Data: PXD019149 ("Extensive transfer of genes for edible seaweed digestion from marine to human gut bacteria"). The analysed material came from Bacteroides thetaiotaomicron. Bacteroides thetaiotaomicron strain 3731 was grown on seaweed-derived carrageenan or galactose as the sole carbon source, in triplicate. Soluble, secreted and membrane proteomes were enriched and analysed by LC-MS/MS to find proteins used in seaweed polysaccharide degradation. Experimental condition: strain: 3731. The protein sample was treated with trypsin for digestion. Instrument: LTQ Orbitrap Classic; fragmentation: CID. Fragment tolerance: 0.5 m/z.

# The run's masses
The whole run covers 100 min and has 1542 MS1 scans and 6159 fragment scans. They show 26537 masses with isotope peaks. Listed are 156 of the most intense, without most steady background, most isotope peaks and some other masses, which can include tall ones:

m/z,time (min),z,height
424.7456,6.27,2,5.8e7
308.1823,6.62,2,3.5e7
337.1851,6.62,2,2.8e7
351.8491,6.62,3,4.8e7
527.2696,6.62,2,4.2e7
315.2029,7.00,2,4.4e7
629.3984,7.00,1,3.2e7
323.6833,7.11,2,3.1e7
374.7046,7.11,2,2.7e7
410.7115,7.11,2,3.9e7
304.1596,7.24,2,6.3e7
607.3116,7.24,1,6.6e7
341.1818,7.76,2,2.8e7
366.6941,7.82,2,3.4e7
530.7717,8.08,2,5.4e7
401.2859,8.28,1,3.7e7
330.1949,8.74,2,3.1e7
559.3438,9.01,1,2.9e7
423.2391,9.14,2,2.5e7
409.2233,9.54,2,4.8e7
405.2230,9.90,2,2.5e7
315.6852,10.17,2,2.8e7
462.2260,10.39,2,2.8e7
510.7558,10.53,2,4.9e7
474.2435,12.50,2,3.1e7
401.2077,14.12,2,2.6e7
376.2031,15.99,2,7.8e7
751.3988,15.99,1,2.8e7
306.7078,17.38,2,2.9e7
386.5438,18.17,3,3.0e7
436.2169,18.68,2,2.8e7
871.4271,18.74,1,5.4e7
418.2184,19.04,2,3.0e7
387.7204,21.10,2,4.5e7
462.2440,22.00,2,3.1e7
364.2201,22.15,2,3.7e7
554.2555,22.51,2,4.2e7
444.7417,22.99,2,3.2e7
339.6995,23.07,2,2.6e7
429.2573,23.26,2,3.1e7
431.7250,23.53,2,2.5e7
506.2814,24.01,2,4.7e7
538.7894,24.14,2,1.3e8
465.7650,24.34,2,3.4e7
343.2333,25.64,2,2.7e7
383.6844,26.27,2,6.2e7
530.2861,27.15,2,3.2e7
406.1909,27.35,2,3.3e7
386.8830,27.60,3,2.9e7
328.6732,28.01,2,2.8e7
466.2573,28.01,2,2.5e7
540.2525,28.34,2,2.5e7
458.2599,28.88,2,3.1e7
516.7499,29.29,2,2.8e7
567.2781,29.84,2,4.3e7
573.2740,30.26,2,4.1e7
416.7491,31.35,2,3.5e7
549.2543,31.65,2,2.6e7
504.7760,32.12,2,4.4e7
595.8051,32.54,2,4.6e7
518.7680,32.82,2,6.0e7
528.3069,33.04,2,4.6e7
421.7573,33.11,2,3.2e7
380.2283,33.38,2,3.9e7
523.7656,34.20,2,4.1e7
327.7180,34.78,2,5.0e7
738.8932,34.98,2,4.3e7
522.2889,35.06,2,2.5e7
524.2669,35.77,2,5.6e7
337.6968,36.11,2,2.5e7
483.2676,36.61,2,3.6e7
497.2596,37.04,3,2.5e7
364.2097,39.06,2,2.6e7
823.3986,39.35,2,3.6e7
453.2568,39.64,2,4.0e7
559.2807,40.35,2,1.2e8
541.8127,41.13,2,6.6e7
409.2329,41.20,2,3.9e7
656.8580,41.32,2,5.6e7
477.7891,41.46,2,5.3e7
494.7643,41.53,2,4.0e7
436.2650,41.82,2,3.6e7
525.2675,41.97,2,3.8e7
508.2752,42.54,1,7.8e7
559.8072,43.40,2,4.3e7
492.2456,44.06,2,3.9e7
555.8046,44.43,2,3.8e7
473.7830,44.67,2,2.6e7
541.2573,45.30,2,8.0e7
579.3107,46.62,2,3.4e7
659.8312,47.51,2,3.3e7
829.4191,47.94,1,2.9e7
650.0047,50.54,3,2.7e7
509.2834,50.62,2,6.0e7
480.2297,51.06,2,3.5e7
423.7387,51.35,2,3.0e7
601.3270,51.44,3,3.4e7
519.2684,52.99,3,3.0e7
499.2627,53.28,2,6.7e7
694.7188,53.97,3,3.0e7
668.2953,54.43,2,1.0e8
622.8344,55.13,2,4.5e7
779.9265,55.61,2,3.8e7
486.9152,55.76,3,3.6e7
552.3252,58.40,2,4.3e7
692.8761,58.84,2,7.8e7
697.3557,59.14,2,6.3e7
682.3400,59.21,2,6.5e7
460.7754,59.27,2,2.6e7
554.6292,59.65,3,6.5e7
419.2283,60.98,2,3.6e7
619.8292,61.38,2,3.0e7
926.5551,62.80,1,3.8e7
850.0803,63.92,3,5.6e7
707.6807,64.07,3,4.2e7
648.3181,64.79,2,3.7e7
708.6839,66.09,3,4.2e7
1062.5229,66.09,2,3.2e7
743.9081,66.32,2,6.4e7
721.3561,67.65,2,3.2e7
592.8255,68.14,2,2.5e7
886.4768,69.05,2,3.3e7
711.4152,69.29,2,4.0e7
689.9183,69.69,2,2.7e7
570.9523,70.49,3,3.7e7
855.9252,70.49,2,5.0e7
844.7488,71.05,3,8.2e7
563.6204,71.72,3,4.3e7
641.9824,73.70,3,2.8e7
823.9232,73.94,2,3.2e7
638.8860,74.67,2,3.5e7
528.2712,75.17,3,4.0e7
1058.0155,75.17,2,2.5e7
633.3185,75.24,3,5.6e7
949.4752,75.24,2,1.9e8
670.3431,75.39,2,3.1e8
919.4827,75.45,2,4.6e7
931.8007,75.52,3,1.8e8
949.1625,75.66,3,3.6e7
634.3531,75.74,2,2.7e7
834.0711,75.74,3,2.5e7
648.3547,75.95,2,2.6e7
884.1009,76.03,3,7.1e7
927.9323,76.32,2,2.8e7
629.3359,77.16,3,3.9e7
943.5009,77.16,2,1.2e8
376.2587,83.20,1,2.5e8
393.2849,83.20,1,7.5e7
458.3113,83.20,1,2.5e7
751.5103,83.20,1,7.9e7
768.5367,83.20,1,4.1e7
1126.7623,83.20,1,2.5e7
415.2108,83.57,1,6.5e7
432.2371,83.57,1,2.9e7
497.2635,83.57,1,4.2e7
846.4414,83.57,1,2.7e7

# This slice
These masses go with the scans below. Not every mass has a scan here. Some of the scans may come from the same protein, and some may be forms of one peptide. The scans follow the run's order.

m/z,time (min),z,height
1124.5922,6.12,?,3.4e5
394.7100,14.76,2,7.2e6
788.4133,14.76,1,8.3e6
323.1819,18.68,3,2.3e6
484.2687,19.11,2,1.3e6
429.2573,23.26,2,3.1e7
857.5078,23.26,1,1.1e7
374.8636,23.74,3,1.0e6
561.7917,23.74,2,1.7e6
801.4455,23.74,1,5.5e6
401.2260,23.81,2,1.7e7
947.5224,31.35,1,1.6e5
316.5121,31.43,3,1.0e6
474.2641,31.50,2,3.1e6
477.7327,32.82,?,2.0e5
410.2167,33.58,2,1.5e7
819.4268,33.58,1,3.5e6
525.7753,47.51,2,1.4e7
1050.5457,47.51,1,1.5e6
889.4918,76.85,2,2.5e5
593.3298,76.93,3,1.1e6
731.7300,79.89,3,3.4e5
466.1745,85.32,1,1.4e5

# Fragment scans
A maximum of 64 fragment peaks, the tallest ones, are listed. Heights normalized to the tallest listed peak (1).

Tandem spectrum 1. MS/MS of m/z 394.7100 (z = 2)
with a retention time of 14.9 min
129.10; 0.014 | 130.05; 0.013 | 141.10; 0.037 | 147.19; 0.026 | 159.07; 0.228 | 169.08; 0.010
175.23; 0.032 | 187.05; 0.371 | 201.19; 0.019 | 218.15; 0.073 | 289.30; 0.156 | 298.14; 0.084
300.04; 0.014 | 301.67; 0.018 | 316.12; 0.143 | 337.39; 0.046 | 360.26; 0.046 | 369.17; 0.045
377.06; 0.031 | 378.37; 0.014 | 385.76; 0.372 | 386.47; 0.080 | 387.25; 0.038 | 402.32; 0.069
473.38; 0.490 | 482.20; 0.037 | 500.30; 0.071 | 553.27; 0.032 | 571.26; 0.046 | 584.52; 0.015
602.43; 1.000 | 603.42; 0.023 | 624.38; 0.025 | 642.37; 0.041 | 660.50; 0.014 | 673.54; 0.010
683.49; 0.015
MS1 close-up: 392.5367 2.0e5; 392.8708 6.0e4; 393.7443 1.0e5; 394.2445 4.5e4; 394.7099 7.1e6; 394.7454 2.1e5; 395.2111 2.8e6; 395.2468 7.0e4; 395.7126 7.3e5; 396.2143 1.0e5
Interpreted peaks: 147.19 -> y1 +K | 218.15 -> y2 +A | 289.30 -> y3 +A | 402.32 -> y4 +L | 473.38 -> y5 +A | 602.43 -> y6 +E | 337.39 -> y7^2+ +A | 187.05 -> b2 +DA | 316.12 -> b3 +E | 387.25 -> b4 +A | 500.30 -> b5 +L | 571.26 -> b6 +A | 642.37 -> b7 +A | 169.08 -> b2-H2O | 298.14 -> b3-H2O | 369.17 -> b4-H2O | 482.20 -> b5-H2O | 553.27 -> b6-H2O | 624.38 -> b7-H2O | 159.07 -> a2 | 385.76 -> prec-H2O^2+ | 603.42 -> y6 isotope
Sequence: DAEALAAK 0.99

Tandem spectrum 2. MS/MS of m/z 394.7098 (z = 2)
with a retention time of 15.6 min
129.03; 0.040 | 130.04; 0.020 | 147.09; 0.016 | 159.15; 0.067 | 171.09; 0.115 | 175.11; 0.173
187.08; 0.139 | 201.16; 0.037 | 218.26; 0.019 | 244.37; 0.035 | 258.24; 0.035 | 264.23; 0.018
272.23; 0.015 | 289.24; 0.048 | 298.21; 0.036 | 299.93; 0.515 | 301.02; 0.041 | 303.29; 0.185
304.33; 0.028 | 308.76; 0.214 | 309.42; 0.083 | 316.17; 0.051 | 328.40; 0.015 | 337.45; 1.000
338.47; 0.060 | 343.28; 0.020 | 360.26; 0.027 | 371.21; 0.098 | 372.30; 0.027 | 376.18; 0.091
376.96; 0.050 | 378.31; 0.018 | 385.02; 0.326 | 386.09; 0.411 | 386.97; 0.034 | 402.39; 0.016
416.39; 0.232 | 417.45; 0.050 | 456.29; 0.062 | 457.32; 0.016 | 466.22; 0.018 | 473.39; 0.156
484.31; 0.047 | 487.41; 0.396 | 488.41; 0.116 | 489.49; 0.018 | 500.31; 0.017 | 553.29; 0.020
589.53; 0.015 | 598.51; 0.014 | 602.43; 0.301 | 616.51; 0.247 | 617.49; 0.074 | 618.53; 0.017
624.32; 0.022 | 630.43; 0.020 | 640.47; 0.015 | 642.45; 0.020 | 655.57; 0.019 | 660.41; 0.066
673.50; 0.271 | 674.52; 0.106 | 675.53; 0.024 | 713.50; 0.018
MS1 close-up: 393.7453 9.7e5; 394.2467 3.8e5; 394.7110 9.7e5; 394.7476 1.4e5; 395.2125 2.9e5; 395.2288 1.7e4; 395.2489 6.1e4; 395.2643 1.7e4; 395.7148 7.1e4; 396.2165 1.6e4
The same precursor as scan 1. The peaks in common include scan 1's b2, b3, b7, y3, y5, y6 and y7^2+.
Interpreted peaks: 289.24 -> y3 +AAK | 473.39 -> y5 +AL | 602.43 -> y6 +E | 673.50 -> y7 +A | 337.45 -> y7^2+ | 187.08 -> b2 +DA | 316.17 -> b3 +E | 642.45 -> b7 | 201.16 -> y2-NH3 | 456.29 -> y5-NH3 | 298.21 -> b3-H2O | 624.32 -> b7-H2O | 159.15 -> a2 | 386.09 -> prec-H2O^2+ | 457.32 -> y5-NH3 isotope | 674.52 -> y7 isotope
Sequence: DAEALAAK 0.99

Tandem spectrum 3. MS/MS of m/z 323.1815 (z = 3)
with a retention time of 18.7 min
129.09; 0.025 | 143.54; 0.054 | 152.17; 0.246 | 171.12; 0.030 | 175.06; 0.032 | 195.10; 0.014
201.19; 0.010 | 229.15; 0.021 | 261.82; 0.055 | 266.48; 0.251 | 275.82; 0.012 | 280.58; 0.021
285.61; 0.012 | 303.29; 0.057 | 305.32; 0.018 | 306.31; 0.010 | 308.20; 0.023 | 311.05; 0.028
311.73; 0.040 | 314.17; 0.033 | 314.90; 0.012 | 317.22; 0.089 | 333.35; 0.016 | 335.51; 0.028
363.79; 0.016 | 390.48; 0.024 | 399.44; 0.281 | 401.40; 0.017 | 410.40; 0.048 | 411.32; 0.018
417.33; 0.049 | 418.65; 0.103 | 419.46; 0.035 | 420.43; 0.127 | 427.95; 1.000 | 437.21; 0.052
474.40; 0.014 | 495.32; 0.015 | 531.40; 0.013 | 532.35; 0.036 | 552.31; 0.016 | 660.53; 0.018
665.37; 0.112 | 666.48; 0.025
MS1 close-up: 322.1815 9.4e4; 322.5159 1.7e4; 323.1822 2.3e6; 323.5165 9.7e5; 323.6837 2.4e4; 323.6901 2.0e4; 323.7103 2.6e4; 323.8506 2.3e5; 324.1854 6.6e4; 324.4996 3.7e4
Interpreted peaks: 303.29 -> y2 +RK | 152.17 -> y2^2+ | 531.40 -> y4 +ID | 399.44 -> y6^2+ +HE | 427.95 -> y7^2+ +G | 171.12 -> b2 +LG | 308.20 -> b3 +H | 437.21 -> b4 +E | 665.37 -> b6 +ID | 532.35 -> b5-H2O | 266.48 -> y4^2+ or y6^3+ | 317.22 -> prec-H2O^3+ | 666.48 -> b6 isotope
Sequence: LGHEIDRK 0.99

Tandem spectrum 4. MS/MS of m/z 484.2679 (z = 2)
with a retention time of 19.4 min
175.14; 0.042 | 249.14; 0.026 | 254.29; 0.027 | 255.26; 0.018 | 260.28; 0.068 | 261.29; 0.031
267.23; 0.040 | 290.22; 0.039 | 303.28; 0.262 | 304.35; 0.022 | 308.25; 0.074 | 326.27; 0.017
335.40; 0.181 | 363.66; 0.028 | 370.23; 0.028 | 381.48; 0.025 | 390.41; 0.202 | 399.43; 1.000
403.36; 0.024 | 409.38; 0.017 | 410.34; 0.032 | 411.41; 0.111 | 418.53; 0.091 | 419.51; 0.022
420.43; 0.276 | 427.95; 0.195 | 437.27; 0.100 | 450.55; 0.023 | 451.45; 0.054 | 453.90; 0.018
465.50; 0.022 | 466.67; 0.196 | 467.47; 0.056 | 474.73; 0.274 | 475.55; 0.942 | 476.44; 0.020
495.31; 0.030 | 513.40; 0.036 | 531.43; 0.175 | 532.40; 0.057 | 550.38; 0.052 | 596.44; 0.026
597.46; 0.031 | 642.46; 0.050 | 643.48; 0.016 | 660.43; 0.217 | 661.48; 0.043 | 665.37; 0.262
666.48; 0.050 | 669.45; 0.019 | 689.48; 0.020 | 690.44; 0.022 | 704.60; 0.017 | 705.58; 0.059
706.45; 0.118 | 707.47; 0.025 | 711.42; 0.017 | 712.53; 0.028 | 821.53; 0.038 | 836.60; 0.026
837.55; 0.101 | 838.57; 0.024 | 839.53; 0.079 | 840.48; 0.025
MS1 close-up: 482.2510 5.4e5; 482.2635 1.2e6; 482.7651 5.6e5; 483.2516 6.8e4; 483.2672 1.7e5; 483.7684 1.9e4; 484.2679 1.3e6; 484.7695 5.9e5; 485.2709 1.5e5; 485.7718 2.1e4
The same neutral mass as scan 3, in a different charge state. Recurring here: scan 3's b3, b4, b6, y2, y4, y6^2+ and y7^2+.
Interpreted peaks: 303.28 -> y2 +RK | 531.43 -> y4 +ID | 660.43 -> y5 +E | 399.43 -> y6^2+ +H | 427.95 -> y7^2+ +G | 308.25 -> b3 +LGH | 437.27 -> b4 +E | 550.38 -> b5 +I | 665.37 -> b6 +D | 821.53 -> b7 +R | 411.41 -> b7^2+ | 513.40 -> y4-H2O | 642.46 -> y5-H2O | 390.41 -> y6-H2O^2+ | 836.60 -> y7-H2O | 837.55 -> y7-NH3 | 290.22 -> b3-H2O | 475.55 -> prec-H2O^2+ | 661.48 -> y5 isotope | 666.48 -> b6 isotope | 838.57 -> y7-NH3 isotope
Sequence: LGHEIDRK 0.99

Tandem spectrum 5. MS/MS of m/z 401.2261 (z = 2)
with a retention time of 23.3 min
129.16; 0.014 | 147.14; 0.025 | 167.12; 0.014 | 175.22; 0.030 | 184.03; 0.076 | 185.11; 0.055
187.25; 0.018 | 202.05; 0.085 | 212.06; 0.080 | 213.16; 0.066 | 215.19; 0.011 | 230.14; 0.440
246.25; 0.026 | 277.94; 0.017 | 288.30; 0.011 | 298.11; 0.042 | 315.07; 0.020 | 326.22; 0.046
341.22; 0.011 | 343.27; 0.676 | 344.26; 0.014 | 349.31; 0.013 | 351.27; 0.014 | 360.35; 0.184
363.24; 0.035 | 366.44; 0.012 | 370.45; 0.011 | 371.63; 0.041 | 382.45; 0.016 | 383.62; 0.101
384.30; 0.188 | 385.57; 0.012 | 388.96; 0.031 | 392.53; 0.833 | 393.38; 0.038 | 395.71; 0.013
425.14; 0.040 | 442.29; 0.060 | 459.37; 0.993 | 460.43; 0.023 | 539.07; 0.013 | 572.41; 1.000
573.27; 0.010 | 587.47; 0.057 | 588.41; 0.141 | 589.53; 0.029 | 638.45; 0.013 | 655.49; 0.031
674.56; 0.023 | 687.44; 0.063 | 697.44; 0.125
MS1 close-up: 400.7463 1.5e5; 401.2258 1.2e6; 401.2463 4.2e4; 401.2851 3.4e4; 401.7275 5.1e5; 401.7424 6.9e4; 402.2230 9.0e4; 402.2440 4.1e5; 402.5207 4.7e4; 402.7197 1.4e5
Interpreted peaks: 147.14 -> y1 +K | 246.25 -> y2 +V | 360.35 -> y3 +N | 459.37 -> y4 +V | 572.41 -> y5 +I | 687.44 -> y6 +D | 230.14 -> b2 +ND | 343.27 -> b3 +I | 655.49 -> b6 +VNV | 212.06 -> b2-H2O | 326.22 -> b3-NH3 | 202.05 -> a2 | 392.53 -> prec-H2O^2+ | 460.43 -> y4 isotope | 573.27 -> y5 isotope
Sequence: NDIVNVK 0.99

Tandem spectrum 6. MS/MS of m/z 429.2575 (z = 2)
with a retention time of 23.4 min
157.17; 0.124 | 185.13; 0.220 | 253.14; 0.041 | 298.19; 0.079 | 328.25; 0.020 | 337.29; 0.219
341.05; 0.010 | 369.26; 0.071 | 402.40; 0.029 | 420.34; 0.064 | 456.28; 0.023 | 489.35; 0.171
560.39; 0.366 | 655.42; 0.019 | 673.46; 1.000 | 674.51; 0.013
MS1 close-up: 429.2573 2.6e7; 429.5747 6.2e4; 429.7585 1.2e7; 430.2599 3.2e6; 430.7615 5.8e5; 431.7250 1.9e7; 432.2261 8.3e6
Interpreted peaks: 402.40 -> y4 | 489.35 -> y5 +S | 560.39 -> y6 +A | 673.46 -> y7 +I | 337.29 -> y7^2+ | 185.13 -> b2 +AI | 298.19 -> b3 +I | 369.26 -> b4 +A | 456.28 -> b5 +S | 655.42 -> y7-H2O | 157.17 -> a2 | 420.34 -> prec-H2O^2+ | 674.51 -> y7 isotope
Sequence: AIIASPSAK 0.99

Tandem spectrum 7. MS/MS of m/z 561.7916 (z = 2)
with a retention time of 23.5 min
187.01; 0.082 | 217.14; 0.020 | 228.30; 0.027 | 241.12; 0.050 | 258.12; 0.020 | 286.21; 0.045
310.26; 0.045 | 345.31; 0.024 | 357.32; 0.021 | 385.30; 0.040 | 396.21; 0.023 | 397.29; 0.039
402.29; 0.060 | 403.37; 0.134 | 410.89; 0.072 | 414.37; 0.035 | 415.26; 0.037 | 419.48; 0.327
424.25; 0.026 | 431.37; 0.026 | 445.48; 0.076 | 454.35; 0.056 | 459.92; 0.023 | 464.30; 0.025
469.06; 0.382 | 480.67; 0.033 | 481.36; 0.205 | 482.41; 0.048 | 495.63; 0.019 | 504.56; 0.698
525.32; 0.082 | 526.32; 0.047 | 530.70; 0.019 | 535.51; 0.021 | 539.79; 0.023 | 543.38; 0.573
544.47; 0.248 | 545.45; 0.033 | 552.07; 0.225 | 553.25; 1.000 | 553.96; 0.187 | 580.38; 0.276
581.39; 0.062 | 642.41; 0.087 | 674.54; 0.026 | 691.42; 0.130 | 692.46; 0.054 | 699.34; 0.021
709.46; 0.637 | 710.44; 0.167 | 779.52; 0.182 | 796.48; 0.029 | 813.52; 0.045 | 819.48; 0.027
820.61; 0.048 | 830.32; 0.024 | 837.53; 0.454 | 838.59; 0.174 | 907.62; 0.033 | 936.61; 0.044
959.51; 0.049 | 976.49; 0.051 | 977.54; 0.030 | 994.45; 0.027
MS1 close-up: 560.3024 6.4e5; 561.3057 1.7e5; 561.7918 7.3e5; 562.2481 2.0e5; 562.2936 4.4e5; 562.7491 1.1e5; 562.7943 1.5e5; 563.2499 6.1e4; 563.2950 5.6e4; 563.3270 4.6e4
Interpreted peaks: 310.26 -> y2 +YK | 424.25 -> y3 +N | 481.36 -> y4 +G | 580.38 -> y5 +V | 709.46 -> y6 +E | 837.53 -> y7 +K | 419.48 -> y7^2+ | 936.61 -> y8 +V | 469.06 -> y8^2+ | 504.56 -> y9^2+ +A | 187.01 -> b2 +DA | 286.21 -> b3 +V | 414.37 -> b4 +K | 543.38 -> b5 +E | 642.41 -> b6 +V | 699.34 -> b7 +G | 813.52 -> b8 +N | 976.49 -> b9 +Y | 464.30 -> y4-NH3 | 691.42 -> y6-H2O | 819.48 -> y7-H2O | 396.21 -> b4-H2O | 397.29 -> b4-NH3 | 525.32 -> b5-H2O | 796.48 -> b8-NH3 | 959.51 -> b9-NH3 | 258.12 -> a3 | 553.25 -> prec-H2O^2+ | 482.41 -> y4 isotope | 544.47 -> b5 isotope | 581.39 -> y5 isotope | 710.44 -> y6 isotope | 838.59 -> y7 isotope | 977.54 -> b9 isotope
Sequence: DAVKEVGNYK 0.99

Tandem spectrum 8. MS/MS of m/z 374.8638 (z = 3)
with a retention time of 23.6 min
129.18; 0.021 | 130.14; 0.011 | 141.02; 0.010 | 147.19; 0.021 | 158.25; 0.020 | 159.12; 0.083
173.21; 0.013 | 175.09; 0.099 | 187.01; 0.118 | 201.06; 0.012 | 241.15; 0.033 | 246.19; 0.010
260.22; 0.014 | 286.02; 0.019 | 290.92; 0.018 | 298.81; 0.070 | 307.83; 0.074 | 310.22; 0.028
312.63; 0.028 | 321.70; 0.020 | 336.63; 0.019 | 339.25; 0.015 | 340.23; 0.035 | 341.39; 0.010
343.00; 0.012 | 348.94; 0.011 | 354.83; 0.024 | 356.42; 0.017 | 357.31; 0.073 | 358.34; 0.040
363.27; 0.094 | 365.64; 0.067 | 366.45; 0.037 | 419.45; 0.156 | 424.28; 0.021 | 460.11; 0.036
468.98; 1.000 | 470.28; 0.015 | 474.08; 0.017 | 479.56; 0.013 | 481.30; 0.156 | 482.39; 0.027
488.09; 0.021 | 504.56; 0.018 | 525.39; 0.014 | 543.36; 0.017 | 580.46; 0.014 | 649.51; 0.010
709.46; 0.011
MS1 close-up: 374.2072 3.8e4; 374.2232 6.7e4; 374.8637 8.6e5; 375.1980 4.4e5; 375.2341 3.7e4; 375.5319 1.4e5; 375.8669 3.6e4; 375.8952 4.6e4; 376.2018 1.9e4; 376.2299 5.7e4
The same neutral mass as scan 7, at another charge and at about the same time. The peaks in common include scan 7's b2, y2, y3, y4, y7^2+ and y8^2+.
Interpreted peaks: 147.19 -> y1 +K | 310.22 -> y2 +Y | 424.28 -> y3 +N | 481.30 -> y4 +G | 241.15 -> y4^2+ | 419.45 -> y7^2+ +KEV | 468.98 -> y8^2+ +V | 187.01 -> b2 +DA | 129.18 -> y1-H2O | 159.12 -> a2 | 482.39 -> y4 isotope
Sequence: DAVKEVGNYK 0.99

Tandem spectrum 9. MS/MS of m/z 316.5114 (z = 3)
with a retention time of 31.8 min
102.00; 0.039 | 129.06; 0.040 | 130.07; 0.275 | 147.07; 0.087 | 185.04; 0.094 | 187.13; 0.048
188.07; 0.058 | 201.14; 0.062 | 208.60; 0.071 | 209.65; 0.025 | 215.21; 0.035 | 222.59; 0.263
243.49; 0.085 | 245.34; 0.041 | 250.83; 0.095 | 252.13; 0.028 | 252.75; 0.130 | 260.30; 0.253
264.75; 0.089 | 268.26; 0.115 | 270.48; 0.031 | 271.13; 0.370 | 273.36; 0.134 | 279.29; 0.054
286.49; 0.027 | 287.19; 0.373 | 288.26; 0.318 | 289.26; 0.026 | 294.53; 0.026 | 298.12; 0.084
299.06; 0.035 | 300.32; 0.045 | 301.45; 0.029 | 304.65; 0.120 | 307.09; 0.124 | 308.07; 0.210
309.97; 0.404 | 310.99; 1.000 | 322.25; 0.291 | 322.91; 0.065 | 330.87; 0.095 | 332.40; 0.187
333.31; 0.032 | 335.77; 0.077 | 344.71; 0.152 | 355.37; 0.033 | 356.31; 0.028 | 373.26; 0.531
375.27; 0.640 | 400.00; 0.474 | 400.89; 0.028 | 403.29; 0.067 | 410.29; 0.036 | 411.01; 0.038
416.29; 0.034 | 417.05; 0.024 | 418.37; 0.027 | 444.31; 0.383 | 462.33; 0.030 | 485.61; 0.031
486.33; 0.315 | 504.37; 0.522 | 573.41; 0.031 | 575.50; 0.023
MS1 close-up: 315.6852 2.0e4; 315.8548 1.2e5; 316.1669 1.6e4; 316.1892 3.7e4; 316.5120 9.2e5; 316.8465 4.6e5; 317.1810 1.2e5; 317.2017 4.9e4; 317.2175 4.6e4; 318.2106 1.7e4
Interpreted peaks: 147.07 -> y1 +K | 260.30 -> y2 +L | 375.27 -> y3 +D | 504.37 -> y4 +E | 252.75 -> y4^2+ | 410.29 -> y7^2+ +MLA | 373.26 -> b3 +KML | 444.31 -> b4 +A | 222.59 -> b4^2+ | 573.41 -> b5 +E | 287.19 -> b5^2+ | 344.71 -> y6^2+ or b6^2+
Sequence: KMLAEDLK 0.99

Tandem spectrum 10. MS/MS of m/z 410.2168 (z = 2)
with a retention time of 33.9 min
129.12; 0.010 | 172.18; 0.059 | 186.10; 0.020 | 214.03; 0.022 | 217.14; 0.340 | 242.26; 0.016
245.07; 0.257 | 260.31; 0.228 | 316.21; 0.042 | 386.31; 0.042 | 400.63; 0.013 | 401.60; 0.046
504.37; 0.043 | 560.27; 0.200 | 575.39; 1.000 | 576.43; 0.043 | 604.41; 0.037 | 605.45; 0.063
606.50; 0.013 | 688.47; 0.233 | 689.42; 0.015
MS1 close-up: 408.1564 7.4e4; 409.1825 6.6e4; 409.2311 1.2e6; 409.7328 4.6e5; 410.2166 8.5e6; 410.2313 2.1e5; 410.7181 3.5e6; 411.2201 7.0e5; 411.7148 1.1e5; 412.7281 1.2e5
Relative to scan 9, the neutral mass is about 128.09 Da lighter. Shared peaks include that scan's y2 and y4. Shifted by that mass: scan 9's b3 to 245.07 (b2 here), b4 to 316.21 (b3 here).
Interpreted peaks: 260.31 -> y2 +LK | 504.37 -> y4 +ED | 575.39 -> y5 +A | 688.47 -> y6 +L | 245.07 -> b2 +ML | 316.21 -> b3 +A | 560.27 -> b5 +ED | 242.26 -> y2-H2O | 217.14 -> a2 | 576.43 -> y5 isotope | 689.42 -> y6 isotope
Sequence: MLAEDLK 0.98

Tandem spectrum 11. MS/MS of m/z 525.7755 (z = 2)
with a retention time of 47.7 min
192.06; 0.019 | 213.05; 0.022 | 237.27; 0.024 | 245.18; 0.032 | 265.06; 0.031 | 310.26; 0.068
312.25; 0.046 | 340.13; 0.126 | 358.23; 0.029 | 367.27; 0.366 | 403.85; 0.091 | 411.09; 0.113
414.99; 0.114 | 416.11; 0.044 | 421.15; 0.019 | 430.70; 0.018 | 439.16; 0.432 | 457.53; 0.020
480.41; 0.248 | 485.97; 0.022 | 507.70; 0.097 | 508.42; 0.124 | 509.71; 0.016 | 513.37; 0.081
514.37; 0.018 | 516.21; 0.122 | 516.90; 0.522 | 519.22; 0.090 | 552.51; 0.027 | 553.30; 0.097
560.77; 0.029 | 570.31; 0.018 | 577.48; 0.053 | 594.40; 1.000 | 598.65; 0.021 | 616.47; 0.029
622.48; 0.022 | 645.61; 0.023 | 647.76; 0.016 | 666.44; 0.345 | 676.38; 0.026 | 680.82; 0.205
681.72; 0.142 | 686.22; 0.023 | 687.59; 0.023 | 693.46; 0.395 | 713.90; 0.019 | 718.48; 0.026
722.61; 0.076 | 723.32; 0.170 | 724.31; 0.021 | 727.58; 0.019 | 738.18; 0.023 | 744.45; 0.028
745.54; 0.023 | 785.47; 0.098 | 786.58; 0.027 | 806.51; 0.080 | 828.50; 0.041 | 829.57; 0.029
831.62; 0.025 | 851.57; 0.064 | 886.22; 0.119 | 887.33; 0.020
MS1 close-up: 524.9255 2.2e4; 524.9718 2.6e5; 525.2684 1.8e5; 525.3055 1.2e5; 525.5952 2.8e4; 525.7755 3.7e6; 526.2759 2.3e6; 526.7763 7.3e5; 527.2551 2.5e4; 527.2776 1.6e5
Interpreted peaks: 310.26 -> y2 +YK | 367.27 -> y3 +G | 480.41 -> y4 +L | 594.40 -> y5 +N | 693.46 -> y6 +V | 806.51 -> y7 +I | 403.85 -> y7^2+ | 245.18 -> b2 +ED | 358.23 -> b3 +I | 676.38 -> y6-NH3 | 340.13 -> b3-H2O | 553.30 -> b5-H2O | 666.44 -> b6-H2O | 516.90 -> prec-H2O^2+
Sequence: EDIVNLGYK 0.99

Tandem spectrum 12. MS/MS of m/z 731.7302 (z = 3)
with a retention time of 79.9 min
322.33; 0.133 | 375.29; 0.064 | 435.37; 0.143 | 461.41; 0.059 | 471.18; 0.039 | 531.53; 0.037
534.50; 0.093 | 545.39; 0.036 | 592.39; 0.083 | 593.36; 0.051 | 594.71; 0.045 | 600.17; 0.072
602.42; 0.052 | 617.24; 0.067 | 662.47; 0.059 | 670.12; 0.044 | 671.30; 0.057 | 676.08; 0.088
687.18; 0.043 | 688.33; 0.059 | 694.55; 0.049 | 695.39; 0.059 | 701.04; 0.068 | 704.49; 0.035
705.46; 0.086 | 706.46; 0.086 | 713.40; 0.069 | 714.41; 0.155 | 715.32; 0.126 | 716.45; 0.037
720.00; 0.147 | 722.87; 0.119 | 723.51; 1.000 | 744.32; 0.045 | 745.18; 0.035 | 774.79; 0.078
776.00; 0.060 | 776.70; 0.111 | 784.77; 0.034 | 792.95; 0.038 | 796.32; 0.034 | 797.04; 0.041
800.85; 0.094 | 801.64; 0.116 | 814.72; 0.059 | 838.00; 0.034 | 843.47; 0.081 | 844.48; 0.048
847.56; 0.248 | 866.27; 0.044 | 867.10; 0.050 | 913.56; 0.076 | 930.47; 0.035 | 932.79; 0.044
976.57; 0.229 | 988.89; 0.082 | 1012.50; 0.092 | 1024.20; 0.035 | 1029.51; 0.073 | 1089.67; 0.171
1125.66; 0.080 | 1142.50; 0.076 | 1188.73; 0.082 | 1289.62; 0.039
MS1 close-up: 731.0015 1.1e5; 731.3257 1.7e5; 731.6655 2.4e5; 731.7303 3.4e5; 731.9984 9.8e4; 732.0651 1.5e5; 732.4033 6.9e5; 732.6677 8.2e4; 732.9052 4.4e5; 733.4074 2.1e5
Interpreted peaks: 602.42 -> y6 | 843.47 -> y8 +QI | 701.04 -> y14^2+ | 375.29 -> b4 | 676.08 -> b14^2+ | 988.89 -> b20^2+ | 1024.20 -> b21^2+ +A | 844.48 -> y8 isotope
Sequence: VSSTGTIFGSVSNIQIAEALAK 0.90

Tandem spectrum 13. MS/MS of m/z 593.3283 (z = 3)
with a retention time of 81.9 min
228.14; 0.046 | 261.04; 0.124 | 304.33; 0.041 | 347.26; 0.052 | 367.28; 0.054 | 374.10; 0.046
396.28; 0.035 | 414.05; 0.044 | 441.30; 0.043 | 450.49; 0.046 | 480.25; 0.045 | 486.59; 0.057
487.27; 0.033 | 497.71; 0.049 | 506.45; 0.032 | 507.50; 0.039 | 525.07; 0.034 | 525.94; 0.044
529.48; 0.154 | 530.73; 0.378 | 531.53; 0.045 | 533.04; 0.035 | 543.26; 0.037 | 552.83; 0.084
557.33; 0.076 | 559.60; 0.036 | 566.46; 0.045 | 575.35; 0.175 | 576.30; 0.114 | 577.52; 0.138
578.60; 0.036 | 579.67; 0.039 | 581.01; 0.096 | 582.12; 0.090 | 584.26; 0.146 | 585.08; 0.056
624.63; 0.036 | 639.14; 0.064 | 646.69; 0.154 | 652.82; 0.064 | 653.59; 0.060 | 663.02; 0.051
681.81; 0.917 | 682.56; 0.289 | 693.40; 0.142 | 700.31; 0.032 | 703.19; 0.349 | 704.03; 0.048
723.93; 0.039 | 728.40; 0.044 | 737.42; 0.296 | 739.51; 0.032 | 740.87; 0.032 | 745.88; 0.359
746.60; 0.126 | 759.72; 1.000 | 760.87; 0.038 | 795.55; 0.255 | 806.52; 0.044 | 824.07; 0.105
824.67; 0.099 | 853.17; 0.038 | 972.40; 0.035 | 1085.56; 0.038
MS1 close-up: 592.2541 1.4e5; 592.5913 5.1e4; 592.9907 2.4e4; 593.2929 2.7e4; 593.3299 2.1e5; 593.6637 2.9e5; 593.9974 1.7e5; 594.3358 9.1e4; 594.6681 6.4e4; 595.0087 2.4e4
Against scan 11, this peptide measures about 727.43 Da heavier. Recurring here: scan 11's y3, y4, y6 and y7. Shifted by that mass: that scan's b2 to 972.40 (b8 here), b3 to 1085.56 (b9 here).
Interpreted peaks: 367.28 -> y3 +GYK | 480.25 -> y4 +L | 693.40 -> y6 +VN | 806.52 -> y7 +I | 525.94 -> y9^2+ +ED | 646.69 -> y11^2+ +LK | 703.19 -> y12^2+ +I | 759.72 -> y13^2+ +I | 824.07 -> y14^2+ +E | 261.04 -> b2 +ME | 374.10 -> b3 +I | 487.27 -> b4 +I | 728.40 -> b6 +LK | 972.40 -> b8 +ED | 1085.56 -> b9 +I | 543.26 -> b9^2+ | 581.01 -> y10-H2O^2+ | 584.26 -> b10-H2O^2+ or b10-NH3^2+
Sequence: MEIILKEDIVNLGYK 0.99

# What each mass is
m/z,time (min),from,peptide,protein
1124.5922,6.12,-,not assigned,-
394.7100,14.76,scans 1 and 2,DAEALAAK,rplI
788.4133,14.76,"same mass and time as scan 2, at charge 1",DAEALAAK,rplI
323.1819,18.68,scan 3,LGHEIDRK,rplI
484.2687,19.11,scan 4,LGHEIDRK,rplI
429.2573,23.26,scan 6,AIIASPSAK,rplI
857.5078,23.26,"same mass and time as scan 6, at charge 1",AIIASPSAK,rplI
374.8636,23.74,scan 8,DAVKEVGNYK,rplI
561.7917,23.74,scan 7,DAVKEVGNYK,rplI
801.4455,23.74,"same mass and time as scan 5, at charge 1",NDIVNVK,rplI
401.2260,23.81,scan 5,NDIVNVK,rplI
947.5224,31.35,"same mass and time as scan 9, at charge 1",KMLAEDLK,rplI
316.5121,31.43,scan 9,KMLAEDLK,rplI
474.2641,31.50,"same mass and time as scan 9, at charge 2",KMLAEDLK,rplI
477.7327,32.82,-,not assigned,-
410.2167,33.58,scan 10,MLAEDLK,rplI
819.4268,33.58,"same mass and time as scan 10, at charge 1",MLAEDLK,rplI
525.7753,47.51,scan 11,EDIVNLGYK,rplI
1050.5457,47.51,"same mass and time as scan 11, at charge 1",EDIVNLGYK,rplI
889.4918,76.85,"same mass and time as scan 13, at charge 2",MEIILKEDIVNLGYK,rplI
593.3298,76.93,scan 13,MEIILKEDIVNLGYK,rplI
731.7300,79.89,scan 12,VSSTGTIFGSVSNIQIAEALAK,rplI
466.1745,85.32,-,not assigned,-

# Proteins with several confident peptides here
- Scans 1, 2, 3, 4, 5, 6, 7, 8, 9, 10, 11, 12 and 13: 10 peptides of Large ribosomal subunit protein bL9 (rplI, Q8A5S7). These scans cover residues 1-22, 36-52, 64-71, 83-112 and 118-127 of its 147 residues.